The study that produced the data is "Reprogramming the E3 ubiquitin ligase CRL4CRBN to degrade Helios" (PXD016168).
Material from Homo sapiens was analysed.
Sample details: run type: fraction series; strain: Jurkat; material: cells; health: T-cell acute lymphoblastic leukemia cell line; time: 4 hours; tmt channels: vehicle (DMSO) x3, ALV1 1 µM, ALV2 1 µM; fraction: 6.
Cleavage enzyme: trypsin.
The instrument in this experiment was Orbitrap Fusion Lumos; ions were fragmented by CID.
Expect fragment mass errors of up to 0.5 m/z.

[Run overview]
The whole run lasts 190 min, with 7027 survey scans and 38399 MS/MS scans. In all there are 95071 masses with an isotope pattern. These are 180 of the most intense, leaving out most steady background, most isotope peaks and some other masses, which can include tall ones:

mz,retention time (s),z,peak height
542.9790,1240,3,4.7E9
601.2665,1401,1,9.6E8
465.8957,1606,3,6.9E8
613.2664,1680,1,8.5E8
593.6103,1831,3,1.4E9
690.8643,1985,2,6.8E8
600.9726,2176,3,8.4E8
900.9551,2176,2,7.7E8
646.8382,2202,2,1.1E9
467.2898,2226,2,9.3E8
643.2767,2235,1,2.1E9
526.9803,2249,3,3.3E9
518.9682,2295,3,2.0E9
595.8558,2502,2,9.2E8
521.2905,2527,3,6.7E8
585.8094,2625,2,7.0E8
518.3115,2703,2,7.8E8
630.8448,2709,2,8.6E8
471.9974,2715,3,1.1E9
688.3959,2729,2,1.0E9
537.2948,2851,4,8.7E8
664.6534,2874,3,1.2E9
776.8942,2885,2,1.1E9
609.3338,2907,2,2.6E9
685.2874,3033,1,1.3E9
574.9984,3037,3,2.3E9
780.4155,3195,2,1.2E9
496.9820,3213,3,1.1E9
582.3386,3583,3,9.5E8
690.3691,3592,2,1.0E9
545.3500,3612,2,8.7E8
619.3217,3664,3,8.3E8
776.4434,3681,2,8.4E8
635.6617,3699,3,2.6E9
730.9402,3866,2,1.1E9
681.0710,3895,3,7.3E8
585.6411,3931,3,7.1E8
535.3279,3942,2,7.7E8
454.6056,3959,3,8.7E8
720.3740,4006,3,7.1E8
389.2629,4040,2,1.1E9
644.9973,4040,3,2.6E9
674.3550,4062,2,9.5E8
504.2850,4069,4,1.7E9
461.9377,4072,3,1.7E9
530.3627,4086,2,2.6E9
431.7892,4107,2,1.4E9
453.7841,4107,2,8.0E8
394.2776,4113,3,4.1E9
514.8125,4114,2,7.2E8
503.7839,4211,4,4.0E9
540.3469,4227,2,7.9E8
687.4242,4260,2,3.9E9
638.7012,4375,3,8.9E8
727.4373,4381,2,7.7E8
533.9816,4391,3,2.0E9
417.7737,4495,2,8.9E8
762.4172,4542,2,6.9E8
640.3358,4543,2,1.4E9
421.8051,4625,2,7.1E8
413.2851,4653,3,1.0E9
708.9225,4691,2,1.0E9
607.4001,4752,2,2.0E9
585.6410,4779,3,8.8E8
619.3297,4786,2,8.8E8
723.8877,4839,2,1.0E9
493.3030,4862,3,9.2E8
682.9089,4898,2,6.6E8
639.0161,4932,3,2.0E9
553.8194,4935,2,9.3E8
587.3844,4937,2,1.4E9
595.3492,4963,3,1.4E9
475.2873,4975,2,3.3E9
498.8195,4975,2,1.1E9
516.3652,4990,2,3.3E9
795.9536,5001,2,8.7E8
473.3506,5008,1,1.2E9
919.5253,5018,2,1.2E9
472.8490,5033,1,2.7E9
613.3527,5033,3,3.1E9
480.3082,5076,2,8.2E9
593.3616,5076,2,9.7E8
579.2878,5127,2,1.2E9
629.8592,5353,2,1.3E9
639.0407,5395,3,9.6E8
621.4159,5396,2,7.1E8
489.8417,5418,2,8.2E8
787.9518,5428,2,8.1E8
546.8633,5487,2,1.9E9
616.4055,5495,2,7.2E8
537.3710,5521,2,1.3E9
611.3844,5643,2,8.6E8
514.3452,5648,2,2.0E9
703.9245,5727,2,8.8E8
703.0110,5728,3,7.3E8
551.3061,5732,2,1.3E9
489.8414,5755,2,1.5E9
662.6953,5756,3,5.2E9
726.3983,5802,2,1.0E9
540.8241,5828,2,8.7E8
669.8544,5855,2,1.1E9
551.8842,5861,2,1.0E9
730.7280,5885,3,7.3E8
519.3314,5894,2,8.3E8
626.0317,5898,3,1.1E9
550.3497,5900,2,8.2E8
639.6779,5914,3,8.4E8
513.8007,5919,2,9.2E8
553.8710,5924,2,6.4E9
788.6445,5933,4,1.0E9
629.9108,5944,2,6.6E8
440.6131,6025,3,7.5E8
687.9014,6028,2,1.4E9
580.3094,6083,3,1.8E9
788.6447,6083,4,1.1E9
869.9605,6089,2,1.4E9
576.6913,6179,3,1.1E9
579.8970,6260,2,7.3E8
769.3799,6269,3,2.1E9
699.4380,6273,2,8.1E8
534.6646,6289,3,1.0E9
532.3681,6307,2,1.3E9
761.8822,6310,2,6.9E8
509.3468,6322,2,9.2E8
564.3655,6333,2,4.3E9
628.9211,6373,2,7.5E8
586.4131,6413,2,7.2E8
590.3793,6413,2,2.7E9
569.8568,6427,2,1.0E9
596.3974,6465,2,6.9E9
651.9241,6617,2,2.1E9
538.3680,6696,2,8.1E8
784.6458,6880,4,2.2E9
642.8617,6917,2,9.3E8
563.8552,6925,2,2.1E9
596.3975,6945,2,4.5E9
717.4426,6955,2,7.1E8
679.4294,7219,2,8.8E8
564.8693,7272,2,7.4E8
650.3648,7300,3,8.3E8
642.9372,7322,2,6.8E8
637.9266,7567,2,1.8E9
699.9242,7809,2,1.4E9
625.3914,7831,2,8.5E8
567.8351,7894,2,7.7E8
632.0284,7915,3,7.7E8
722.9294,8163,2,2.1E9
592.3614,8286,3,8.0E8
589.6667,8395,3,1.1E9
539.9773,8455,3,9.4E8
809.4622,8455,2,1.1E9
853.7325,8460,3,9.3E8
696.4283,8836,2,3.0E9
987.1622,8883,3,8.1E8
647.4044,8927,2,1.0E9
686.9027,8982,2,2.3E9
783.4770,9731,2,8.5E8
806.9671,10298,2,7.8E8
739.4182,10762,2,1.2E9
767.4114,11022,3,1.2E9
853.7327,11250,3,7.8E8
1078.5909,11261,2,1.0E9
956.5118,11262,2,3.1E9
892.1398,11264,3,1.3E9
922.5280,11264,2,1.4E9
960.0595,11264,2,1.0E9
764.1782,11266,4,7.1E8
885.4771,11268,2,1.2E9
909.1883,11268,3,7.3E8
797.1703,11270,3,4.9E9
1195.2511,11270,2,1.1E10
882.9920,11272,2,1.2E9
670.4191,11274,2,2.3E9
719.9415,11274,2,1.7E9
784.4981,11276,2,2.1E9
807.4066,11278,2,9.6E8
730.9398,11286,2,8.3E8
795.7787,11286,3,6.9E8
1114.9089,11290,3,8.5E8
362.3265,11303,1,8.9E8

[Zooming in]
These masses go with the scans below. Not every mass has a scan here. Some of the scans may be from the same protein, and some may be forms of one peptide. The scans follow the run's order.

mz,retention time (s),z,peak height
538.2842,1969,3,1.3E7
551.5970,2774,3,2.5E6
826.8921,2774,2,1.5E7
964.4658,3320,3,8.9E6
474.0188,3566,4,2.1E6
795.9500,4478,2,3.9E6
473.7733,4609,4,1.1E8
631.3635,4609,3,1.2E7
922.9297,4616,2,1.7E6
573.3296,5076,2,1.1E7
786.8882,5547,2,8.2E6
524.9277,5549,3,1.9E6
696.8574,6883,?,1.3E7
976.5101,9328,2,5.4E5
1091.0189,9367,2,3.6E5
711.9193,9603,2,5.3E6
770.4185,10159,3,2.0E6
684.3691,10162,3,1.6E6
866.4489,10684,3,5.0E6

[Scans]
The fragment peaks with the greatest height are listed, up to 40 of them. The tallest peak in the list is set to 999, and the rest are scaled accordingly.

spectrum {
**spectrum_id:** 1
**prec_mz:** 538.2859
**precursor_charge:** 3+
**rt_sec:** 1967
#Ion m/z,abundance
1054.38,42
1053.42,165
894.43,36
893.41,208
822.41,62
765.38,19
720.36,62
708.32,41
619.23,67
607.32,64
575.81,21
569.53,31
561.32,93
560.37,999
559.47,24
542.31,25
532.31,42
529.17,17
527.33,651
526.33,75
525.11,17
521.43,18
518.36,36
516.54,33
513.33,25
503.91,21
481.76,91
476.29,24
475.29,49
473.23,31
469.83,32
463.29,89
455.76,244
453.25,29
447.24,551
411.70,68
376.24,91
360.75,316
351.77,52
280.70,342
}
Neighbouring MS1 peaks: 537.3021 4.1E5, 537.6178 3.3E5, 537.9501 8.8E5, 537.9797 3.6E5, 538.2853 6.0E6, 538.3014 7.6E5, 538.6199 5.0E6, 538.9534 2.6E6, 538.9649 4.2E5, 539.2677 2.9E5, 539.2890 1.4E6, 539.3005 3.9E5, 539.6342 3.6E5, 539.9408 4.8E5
Annotated peaks: 376.24 -> y1, 463.29 -> y2, 560.37 -> y3, 280.70 -> y3^2+, 720.36 -> y4, 360.75 -> y4^2+, 453.25 -> y7^2+, 503.91 -> y8^2+, 607.32 -> b3, 708.32 -> b4, 765.38 -> b5, 822.41 -> b6, 411.70 -> b6^2+, 893.41 -> b7, 447.24 -> b7^2+, 1053.42 -> b8, 527.33 -> b8^2+, 575.81 -> b9^2+, 619.23 -> b10^2+, 542.31 -> y3-H2O, 518.36 -> b8-H2O^2+, 561.32 -> y3 isotope, 894.43 -> b7 isotope, 1054.38 -> b8 isotope
Possible sequences:
* (tmt)-DYVTGGAC(cam)PSK(tmt), probability 0.99
From: Retinol dehydrogenase 13 (RDH13, Q8NBN7)

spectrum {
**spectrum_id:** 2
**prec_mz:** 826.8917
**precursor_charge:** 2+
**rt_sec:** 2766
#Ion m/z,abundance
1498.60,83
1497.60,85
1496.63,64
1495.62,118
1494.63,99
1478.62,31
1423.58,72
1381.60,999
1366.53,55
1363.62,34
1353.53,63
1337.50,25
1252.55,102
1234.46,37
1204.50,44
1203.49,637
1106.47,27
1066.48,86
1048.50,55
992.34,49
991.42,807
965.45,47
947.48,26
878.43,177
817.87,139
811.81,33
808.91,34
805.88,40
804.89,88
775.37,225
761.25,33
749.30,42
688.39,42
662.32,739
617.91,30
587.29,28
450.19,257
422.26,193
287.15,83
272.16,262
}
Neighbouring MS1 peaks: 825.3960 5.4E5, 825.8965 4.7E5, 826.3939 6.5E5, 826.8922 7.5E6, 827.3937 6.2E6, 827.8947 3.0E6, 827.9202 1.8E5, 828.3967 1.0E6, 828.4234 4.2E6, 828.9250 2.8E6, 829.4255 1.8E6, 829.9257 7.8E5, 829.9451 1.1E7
Annotated peaks: 272.16 -> y2, 587.29 -> y4, 688.39 -> y5, 775.37 -> y6, 991.42 -> y8, 1106.47 -> y9, 1203.49 -> y10, 1366.53 -> y11, 287.15 -> b1, 450.19 -> b2, 662.32 -> b4, 749.30 -> b5, 878.43 -> b6, 965.45 -> b7, 1066.48 -> b8, 1252.55 -> b9, 1381.60 -> b10, 1478.62 -> b11, 947.48 -> b7-H2O, 1048.50 -> b8-H2O, 1234.46 -> b9-H2O, 1363.62 -> b10-H2O, 422.26 -> a2, 1353.53 -> a10, 817.87 -> p-H2O^2+, 992.34 -> y8 isotope, 1204.50 -> y10 isotope
Possible sequences:
* (tmt)-GYPDSESTWEPR, probability 0.99
From: Histone-lysine N-methyltransferase SUV39H1 (SUV39H1, O43463)

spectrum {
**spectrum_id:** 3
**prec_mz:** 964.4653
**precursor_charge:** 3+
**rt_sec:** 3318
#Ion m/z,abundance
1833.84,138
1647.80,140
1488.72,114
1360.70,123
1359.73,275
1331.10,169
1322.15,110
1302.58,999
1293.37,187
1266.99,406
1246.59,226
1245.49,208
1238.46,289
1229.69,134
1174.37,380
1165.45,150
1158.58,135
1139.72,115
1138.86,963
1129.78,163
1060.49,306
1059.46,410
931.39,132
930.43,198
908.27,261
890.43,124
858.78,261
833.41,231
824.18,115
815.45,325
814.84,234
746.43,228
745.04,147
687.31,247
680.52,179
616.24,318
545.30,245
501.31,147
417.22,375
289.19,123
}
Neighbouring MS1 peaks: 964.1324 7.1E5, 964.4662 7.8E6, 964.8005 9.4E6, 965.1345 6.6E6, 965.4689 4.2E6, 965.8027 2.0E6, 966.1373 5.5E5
Annotated peaks: 289.19 -> y3, 417.22 -> y5, 545.30 -> y6, 616.24 -> y7, 687.31 -> y8, 815.45 -> y9, 930.43 -> y10, 1059.46 -> y11, 1158.58 -> y12, 1245.49 -> y13, 501.31 -> b3, 746.43 -> b6, 833.41 -> b7, 890.43 -> b8, 1246.59 -> b12, 1359.73 -> b13, 680.52 -> b13^2+, 1488.72 -> b14, 745.04 -> b14^2+, 824.18 -> b16^2+, 1138.86 -> b22^2+, 1174.37 -> b23^2+, 1238.46 -> b24^2+, 1266.99 -> b25^2+, 1302.58 -> b26^2+, 1331.10 -> b27^2+, 1129.78 -> b22-H2O^2+, 1293.37 -> b26-H2O^2+, 931.39 -> y10 isotope, 1060.49 -> y11 isotope, 1360.70 -> b13 isotope
Possible sequences:
* (tmt)-SALSSASGPDSGIESASVEDQAAQGAGGR, probability 0.99
From: Kinesin-like protein KIF7 (KIF7, Q2M1P5)

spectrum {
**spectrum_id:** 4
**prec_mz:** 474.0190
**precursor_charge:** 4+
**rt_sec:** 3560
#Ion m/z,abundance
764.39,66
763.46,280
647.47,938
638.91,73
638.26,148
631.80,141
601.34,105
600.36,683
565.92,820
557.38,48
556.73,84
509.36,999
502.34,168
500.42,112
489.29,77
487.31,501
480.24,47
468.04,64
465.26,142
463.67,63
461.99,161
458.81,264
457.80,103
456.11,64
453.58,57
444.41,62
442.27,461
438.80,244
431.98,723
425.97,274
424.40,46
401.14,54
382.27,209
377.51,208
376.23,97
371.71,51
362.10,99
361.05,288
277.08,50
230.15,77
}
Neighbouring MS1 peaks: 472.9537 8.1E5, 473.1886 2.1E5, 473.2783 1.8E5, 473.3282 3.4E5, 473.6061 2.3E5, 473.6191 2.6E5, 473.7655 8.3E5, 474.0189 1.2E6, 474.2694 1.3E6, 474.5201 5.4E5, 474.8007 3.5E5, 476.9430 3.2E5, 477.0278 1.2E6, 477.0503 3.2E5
Annotated peaks: 480.24 -> y4, 401.14 -> y7^2+, 458.81 -> y8^2+, 509.36 -> y9^2+, 565.92 -> y10^2+, 647.47 -> y11^2+, 431.98 -> y11^3+, 487.31 -> b3, 600.36 -> b4, 763.46 -> b5, 489.29 -> b7^2+, 500.42 -> y9-H2O^2+, 601.34 -> b4 isotope, 764.39 -> b5 isotope
Possible sequences:
* (tmt)-SGLIYLTN(deam)HIAPHAR, probability 0.95
From: DNA-binding protein Ikaros (IKZF1, Q13422)

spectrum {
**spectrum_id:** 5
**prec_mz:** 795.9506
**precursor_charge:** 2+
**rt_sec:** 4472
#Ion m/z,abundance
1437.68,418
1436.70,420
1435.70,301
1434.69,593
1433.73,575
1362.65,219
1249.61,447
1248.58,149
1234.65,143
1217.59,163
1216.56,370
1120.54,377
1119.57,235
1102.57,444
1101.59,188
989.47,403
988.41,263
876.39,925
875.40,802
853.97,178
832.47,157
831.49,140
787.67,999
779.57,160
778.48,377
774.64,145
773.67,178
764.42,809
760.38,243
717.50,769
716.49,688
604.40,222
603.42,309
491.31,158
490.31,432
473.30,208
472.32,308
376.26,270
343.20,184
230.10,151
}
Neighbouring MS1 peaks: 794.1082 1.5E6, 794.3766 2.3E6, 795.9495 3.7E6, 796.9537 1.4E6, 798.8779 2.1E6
Annotated peaks: 376.26 -> y1, 490.31 -> y2, 603.42 -> y3, 716.49 -> y4, 831.49 -> y5, 1119.57 -> y7, 1248.58 -> y8, 343.20 -> b1, 472.32 -> b2, 760.38 -> b4, 875.40 -> b5, 988.41 -> b6, 1101.59 -> b7, 1102.57 -> y7-NH3, 491.31 -> y2 isotope
Possible sequences:
* (tmt)-LEC(cam)QDIINK(tmt), probability 0.99
From: Shugoshin 2 (SGO2, Q562F6)

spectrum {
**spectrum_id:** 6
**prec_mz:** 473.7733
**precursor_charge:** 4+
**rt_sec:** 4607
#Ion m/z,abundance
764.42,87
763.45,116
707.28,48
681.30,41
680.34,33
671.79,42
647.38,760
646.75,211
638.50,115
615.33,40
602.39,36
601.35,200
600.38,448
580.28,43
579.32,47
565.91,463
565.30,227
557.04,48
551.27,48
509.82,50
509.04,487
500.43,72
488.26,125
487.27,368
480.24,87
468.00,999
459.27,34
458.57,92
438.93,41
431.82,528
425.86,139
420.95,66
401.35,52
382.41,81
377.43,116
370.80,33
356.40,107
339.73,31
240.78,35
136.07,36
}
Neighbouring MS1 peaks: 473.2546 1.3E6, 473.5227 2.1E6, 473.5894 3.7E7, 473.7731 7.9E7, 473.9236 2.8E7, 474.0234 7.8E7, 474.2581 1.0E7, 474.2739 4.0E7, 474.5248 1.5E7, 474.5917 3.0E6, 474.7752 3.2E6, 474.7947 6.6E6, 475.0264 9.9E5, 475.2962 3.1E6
Against scan 4, the neutral mass is about 0.98 Da lighter. Shared peaks include scan 4's b3, b4, b5, y4, y7^2+, y8^2+, y9^2+ and y11^3+.
Annotated peaks: 480.24 -> y4, 240.78 -> y4^2+, 551.27 -> y5, 401.35 -> y7^2+, 458.57 -> y8^2+, 509.04 -> y9^2+, 565.30 -> y10^2+, 377.43 -> y10^3+, 646.75 -> y11^2+, 431.82 -> y11^3+, 487.27 -> b3, 600.38 -> b4, 763.45 -> b5, 382.41 -> b5^2+, 459.27 -> a3, 136.07 -> imm Y, 488.26 -> b3 isotope, 601.35 -> b4 isotope
Possible sequences:
* (tmt)-SGLIYLTNHIAPHAR, probability 0.99
From: DNA-binding protein Ikaros (IKZF1, Q13422)

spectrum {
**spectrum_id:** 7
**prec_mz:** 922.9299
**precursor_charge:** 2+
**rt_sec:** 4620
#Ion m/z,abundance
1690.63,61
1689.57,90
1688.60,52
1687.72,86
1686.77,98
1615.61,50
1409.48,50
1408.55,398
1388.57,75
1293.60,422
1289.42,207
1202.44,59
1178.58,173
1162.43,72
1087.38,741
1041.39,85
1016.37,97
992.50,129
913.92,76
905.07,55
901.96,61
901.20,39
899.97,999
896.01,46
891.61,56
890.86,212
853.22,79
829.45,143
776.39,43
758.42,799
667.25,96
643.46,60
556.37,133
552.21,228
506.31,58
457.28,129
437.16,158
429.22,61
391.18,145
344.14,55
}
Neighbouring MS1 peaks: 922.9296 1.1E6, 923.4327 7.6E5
Annotated peaks: 437.16 -> y3, 552.21 -> y4, 667.25 -> y5, 853.22 -> y7, 1016.37 -> y8, 1087.38 -> y9, 1202.44 -> y10, 1289.42 -> y11, 1388.57 -> y12, 344.14 -> b2, 457.28 -> b3, 556.37 -> b4, 643.46 -> b5, 758.42 -> b6, 829.45 -> b7, 992.50 -> b8, 1178.58 -> b10, 1293.60 -> b11, 1408.55 -> b12, 429.22 -> a3, 913.92 -> p-H2O^2+, 1409.48 -> b12 isotope
Possible sequences:
* (tmt)-GGLVSDAYGEDDFS(fo)R, probability 0.85
From: SAP30-binding protein (SAP30BP, Q9UHR5)

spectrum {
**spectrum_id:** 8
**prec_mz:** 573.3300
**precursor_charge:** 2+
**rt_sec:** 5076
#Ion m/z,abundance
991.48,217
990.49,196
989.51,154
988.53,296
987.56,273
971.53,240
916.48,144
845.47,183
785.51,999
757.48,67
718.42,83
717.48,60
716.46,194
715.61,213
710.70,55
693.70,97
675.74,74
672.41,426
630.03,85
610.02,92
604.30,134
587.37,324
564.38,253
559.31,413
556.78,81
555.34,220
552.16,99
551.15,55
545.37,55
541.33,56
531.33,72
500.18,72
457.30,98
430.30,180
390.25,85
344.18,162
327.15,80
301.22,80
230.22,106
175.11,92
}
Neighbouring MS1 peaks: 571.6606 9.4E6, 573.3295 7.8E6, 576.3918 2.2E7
Annotated peaks: 175.11 -> y1, 587.37 -> y4, 716.46 -> y5, 845.47 -> y6, 301.22 -> b1, 430.30 -> b2, 559.31 -> b3, 672.41 -> b4, 785.51 -> b5, 971.53 -> b6, 344.18 -> y2-NH3, 457.30 -> y3-NH3, 541.33 -> b3-H2O, 531.33 -> a3, 757.48 -> a5, 564.38 -> p-H2O^2+, 717.48 -> y5 isotope
Possible sequences:
* (tmt)-AEELLWR, probability 0.99
From: Nonsense-mediated mRNA decay factor SMG5 (SMG5, Q9UPR3)

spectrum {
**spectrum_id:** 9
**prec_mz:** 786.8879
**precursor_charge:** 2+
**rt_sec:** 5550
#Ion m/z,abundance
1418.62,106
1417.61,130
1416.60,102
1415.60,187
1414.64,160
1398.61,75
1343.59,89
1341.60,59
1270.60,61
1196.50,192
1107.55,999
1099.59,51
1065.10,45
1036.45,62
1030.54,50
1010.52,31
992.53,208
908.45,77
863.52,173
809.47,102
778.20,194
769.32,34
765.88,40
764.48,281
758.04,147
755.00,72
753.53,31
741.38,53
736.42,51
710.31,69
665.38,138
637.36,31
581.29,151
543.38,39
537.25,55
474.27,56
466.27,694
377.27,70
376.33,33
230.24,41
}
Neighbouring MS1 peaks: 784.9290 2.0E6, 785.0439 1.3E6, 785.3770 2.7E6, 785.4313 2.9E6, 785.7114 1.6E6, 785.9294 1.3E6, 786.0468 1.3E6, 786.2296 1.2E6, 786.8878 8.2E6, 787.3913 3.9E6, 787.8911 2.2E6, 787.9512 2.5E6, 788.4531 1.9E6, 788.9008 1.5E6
Annotated peaks: 466.27 -> y4, 581.29 -> y5, 710.31 -> y6, 809.47 -> y7, 908.45 -> y8, 1036.45 -> y9, 1196.50 -> y10, 377.27 -> b1, 537.25 -> b2, 665.38 -> b3, 764.48 -> b4, 863.52 -> b5, 992.53 -> b6, 1107.55 -> b7, 1270.60 -> b8, 1341.60 -> b9, 1398.61 -> b10, 637.36 -> a3, 736.42 -> a4, 778.20 -> p-H2O^2+
Possible sequences:
* (tmt)-FC(cam)QVVEDYAGR, probability 0.99
From: Zinc finger protein 654 (ZNF654, Q8IZM8)

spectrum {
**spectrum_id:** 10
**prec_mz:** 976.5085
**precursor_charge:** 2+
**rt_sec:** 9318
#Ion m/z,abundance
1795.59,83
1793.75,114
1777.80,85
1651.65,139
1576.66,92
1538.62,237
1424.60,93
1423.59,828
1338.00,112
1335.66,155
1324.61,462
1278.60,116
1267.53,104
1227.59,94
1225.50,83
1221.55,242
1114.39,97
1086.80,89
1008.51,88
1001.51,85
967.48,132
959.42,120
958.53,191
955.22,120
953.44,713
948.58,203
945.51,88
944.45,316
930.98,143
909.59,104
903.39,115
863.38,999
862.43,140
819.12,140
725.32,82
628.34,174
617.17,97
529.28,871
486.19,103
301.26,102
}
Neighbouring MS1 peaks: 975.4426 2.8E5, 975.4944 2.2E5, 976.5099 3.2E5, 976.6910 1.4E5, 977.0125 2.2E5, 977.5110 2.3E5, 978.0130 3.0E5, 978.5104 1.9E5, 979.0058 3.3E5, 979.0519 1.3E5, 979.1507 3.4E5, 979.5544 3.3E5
Annotated peaks: 725.32 -> y6, 1008.51 -> y9, 1267.53 -> y12, 1324.61 -> y13, 1423.59 -> y14, 1538.62 -> y15, 1651.65 -> y16, 301.26 -> b1, 529.28 -> b3, 628.34 -> b4, 944.45 -> b8, 1001.51 -> b9, 1227.59 -> b11, 1777.80 -> b16, 967.48 -> p-H2O^2+, 945.51 -> b8 isotope, 1424.60 -> y14 isotope
Possible sequences:
* (tmt)-ALDVGSGS(fo)GILTAC(cam)FAR, probability 0.45
* (tmt)-ALDVGS(fo)GSGILTAC(cam)FAR, probability 0.45
Too few site-determining ions to place the modification firmly.
From: Protein-L-isoaspartate(D-aspartate) O-methyltransferase (PCMT1, P22061)

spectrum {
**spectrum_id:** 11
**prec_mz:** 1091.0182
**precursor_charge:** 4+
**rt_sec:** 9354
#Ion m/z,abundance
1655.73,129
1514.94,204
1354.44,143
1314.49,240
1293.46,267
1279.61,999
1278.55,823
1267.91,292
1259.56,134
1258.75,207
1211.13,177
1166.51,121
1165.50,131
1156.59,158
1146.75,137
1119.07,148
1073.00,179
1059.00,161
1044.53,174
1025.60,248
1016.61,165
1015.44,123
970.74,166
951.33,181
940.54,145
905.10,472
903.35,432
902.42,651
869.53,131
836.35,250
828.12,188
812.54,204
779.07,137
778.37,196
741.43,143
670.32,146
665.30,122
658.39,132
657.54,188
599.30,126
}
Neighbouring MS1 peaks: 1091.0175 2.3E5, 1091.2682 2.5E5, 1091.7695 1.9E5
Annotated peaks: 665.30 -> y4, 836.35 -> y6, 951.33 -> y7, 1314.49 -> y10, 1025.60 -> y17^2+, 1146.75 -> y19^2+, 1211.13 -> y20^2+, 1267.91 -> y21^2+, 599.30 -> b3, 670.32 -> b4, 741.43 -> b5, 812.54 -> b6, 940.54 -> b7, 1293.46 -> b21^2+, 1073.00 -> y18-H2O^2+, 1165.50 -> b9-H2O, 1514.94 -> b26-H2O^2+ or y12, 1166.51 -> b9-H2O isotope
Possible sequences:
* (tmt)-QQIAAAQQDDQEVTALEEINC(cam)SSSSISFEN(deam)GNSDSK(tmt) via the M+1 peak, probability 0.85
From: Zinc finger protein 654 (ZNF654, Q8IZM8)

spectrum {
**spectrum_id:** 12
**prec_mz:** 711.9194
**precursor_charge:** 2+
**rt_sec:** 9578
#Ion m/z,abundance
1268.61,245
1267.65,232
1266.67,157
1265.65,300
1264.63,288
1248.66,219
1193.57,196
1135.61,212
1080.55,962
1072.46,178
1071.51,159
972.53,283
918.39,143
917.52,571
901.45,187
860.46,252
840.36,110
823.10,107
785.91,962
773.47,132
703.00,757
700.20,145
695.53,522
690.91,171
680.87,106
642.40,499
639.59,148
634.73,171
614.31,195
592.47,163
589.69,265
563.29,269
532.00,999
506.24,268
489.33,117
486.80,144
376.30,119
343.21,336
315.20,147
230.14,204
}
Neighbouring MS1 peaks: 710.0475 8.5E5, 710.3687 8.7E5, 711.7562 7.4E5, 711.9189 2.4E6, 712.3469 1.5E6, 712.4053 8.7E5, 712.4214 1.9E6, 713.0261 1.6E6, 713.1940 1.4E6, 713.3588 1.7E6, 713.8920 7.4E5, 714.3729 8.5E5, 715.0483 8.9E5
Annotated peaks: 860.46 -> y7, 917.52 -> y8, 1080.55 -> y9, 343.21 -> b1, 506.24 -> b2, 563.29 -> b3, 773.47 -> b5, 901.45 -> b6, 972.53 -> b7, 1135.61 -> b8, 1248.66 -> b9, 642.40 -> b4-H2O, 315.20 -> a1, 703.00 -> p-H2O^2+, 918.39 -> y8 isotope
Possible sequences:
* (tmt)-LYGPLQAYLR, probability 0.99
From: Putative EP400-like protein (EP400P1, Q6ZTU2)

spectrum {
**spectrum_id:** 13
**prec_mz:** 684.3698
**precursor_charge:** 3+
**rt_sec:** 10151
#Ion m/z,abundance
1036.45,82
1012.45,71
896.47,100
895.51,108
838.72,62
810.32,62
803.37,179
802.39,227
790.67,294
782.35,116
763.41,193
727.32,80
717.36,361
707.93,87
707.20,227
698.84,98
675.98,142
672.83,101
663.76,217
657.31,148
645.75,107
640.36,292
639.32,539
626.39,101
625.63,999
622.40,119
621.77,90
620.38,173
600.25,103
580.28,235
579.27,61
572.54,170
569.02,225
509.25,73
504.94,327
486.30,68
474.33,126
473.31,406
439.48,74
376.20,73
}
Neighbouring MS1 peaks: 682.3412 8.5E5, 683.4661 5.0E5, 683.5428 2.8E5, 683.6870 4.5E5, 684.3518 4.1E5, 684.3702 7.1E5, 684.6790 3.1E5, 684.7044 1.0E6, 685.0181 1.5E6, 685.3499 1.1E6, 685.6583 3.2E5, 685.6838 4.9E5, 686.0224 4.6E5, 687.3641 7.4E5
Annotated peaks: 639.32 -> y7, 802.39 -> y8, 579.27 -> y11^2+, 782.35 -> b6, 895.51 -> b7, 504.94 -> b8^2+, 569.02 -> b9^2+, 625.63 -> b10^2+, 622.40 -> y7-NH3, 473.31 -> b3-H2O, 620.38 -> b4-H2O, 707.20 -> b11^2+ or y14^2+, 474.33 -> b3-H2O isotope, 640.36 -> y7 isotope
Possible sequences:
* (tmt)-M(ox)GGFGSIIQLYPGGGPVR, probability 0.90
From: tRNA (adenine(58)-N(1))-methyltransferase non-catalytic subunit TRM6 (TRMT6, Q9UJA5)

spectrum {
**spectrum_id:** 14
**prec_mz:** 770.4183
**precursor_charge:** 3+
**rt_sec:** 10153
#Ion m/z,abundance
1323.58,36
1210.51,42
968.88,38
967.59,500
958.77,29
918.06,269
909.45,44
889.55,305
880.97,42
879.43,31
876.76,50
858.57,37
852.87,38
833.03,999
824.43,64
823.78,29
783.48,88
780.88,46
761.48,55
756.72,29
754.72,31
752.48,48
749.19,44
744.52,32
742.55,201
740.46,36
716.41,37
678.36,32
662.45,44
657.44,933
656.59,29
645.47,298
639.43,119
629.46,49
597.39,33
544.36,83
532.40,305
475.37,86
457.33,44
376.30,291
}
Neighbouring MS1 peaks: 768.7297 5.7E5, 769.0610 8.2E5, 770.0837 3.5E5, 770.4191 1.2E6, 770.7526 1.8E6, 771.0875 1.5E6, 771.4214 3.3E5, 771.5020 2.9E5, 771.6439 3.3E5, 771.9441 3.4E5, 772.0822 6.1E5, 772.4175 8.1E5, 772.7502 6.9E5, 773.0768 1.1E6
Annotated peaks: 376.30 -> y1, 475.37 -> y2, 532.40 -> y3, 645.47 -> y4, 744.52 -> y5, 858.57 -> y6, 716.41 -> b5, 879.43 -> b6, 1210.51 -> b9, 1323.58 -> b10, 662.45 -> b10^2+, 783.48 -> b12^2+, 833.03 -> b13^2+, 889.55 -> b14^2+, 918.06 -> b15^2+, 967.59 -> b16^2+, 457.33 -> y2-H2O
Possible sequences:
* (tmt)-DSGNLYDSEIQNVLGVK(tmt), probability 0.99
From: Shugoshin 2 (SGO2, Q562F6)

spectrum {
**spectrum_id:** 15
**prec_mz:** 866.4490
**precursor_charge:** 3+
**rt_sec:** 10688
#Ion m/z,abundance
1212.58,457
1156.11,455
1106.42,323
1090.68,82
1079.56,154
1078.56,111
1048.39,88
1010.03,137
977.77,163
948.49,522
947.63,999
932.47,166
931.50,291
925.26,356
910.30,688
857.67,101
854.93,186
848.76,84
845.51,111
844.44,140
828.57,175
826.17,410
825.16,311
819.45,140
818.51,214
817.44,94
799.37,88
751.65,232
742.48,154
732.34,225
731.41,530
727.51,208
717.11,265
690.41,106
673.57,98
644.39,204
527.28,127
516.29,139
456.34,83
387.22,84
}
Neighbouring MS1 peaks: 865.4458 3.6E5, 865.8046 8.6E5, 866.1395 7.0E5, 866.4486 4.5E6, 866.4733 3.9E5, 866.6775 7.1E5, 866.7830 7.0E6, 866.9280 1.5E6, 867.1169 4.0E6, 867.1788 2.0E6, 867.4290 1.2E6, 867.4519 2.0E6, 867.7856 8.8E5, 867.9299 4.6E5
Annotated peaks: 387.22 -> y3, 516.29 -> y4, 644.39 -> y5, 731.41 -> y6, 844.44 -> y7, 931.50 -> y8, 1078.56 -> y9, 826.17 -> y15^2+, 456.34 -> b2, 527.28 -> b3, 690.41 -> b4, 818.51 -> b5, 947.63 -> b6, 673.57 -> b10^2+, 717.11 -> b11^2+, 977.77 -> b16^2+, 1106.42 -> b18^2+, 1212.58 -> b20^2+, 825.16 -> b13-H2O^2+, 925.26 -> b15-H2O^2+, 732.34 -> y6 isotope, 819.45 -> b5 isotope, 932.47 -> y8 isotope, 948.49 -> b6 isotope
Possible sequences:
* (tmt)-LIAYQEPADDSSFSLSQEVLR, probability 0.99
From: Stimulator of interferon genes protein (STING1, Q86WV6)

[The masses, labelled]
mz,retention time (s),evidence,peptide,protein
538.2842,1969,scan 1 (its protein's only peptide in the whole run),(tmt)-DYVTGGAC(cam)PSK(tmt),RDH13 (rests on one peptide)
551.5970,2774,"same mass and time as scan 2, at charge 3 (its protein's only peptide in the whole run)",(tmt)-GYPDSESTWEPR,SUV39H1 (rests on one peptide)
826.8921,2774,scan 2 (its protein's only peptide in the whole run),(tmt)-GYPDSESTWEPR,SUV39H1 (rests on one peptide)
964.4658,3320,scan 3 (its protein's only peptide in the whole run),(tmt)-SALSSASGPDSGIESASVEDQAAQGAGGR,KIF7 (rests on one peptide)
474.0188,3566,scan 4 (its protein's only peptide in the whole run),(tmt)-SGLIYLTN(deam)HIAPHAR,IKZF1 (rests on one peptide)
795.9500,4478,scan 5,(tmt)-LEC(cam)QDIINK(tmt),SGO2
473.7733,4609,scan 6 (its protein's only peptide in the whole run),(tmt)-SGLIYLTNHIAPHAR,IKZF1 (rests on one peptide)
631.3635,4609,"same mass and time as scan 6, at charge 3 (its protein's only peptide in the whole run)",(tmt)-SGLIYLTNHIAPHAR,IKZF1 (rests on one peptide)
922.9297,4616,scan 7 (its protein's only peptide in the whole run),(tmt)-GGLVSDAYGEDDFS(fo)R,SAP30BP (rests on one peptide)
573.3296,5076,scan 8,(tmt)-AEELLWR,SMG5
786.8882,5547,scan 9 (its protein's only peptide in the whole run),(tmt)-FC(cam)QVVEDYAGR,ZNF654 (rests on one peptide)
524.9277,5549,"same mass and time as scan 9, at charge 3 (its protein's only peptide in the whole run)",(tmt)-FC(cam)QVVEDYAGR,ZNF654 (rests on one peptide)
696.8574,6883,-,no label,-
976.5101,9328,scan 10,(tmt)-ALDVGSGS(fo)GILTAC(cam)FAR (site uncertain),PCMT1
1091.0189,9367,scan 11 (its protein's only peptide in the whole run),(tmt)-QQIAAAQQDDQEVTALEEINC(cam)SSSSISFEN(deam)GNSDSK(tmt) via the M+1 peak,ZNF654 (rests on one peptide)
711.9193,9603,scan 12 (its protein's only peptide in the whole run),(tmt)-LYGPLQAYLR,EP400P1 (rests on one peptide)
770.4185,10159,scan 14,(tmt)-DSGNLYDSEIQNVLGVK(tmt),SGO2
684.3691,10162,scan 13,(tmt)-M(ox)GGFGSIIQLYPGGGPVR,TRMT6
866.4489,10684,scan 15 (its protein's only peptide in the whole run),(tmt)-LIAYQEPADDSSFSLSQEVLR,STING1 (rests on one peptide)

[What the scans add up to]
- Scans 5 and 14: 2 peptides of Shugoshin 2 (SGO2, Q562F6). These scans cover residues 773-789 and 952-960 of its 1265 residues.
- Scans 9 and 11: 2 peptides of Zinc finger protein 654 (ZNF654, Q8IZM8). These scans cover residues 60-70 and 601-636 of its 1128 residues.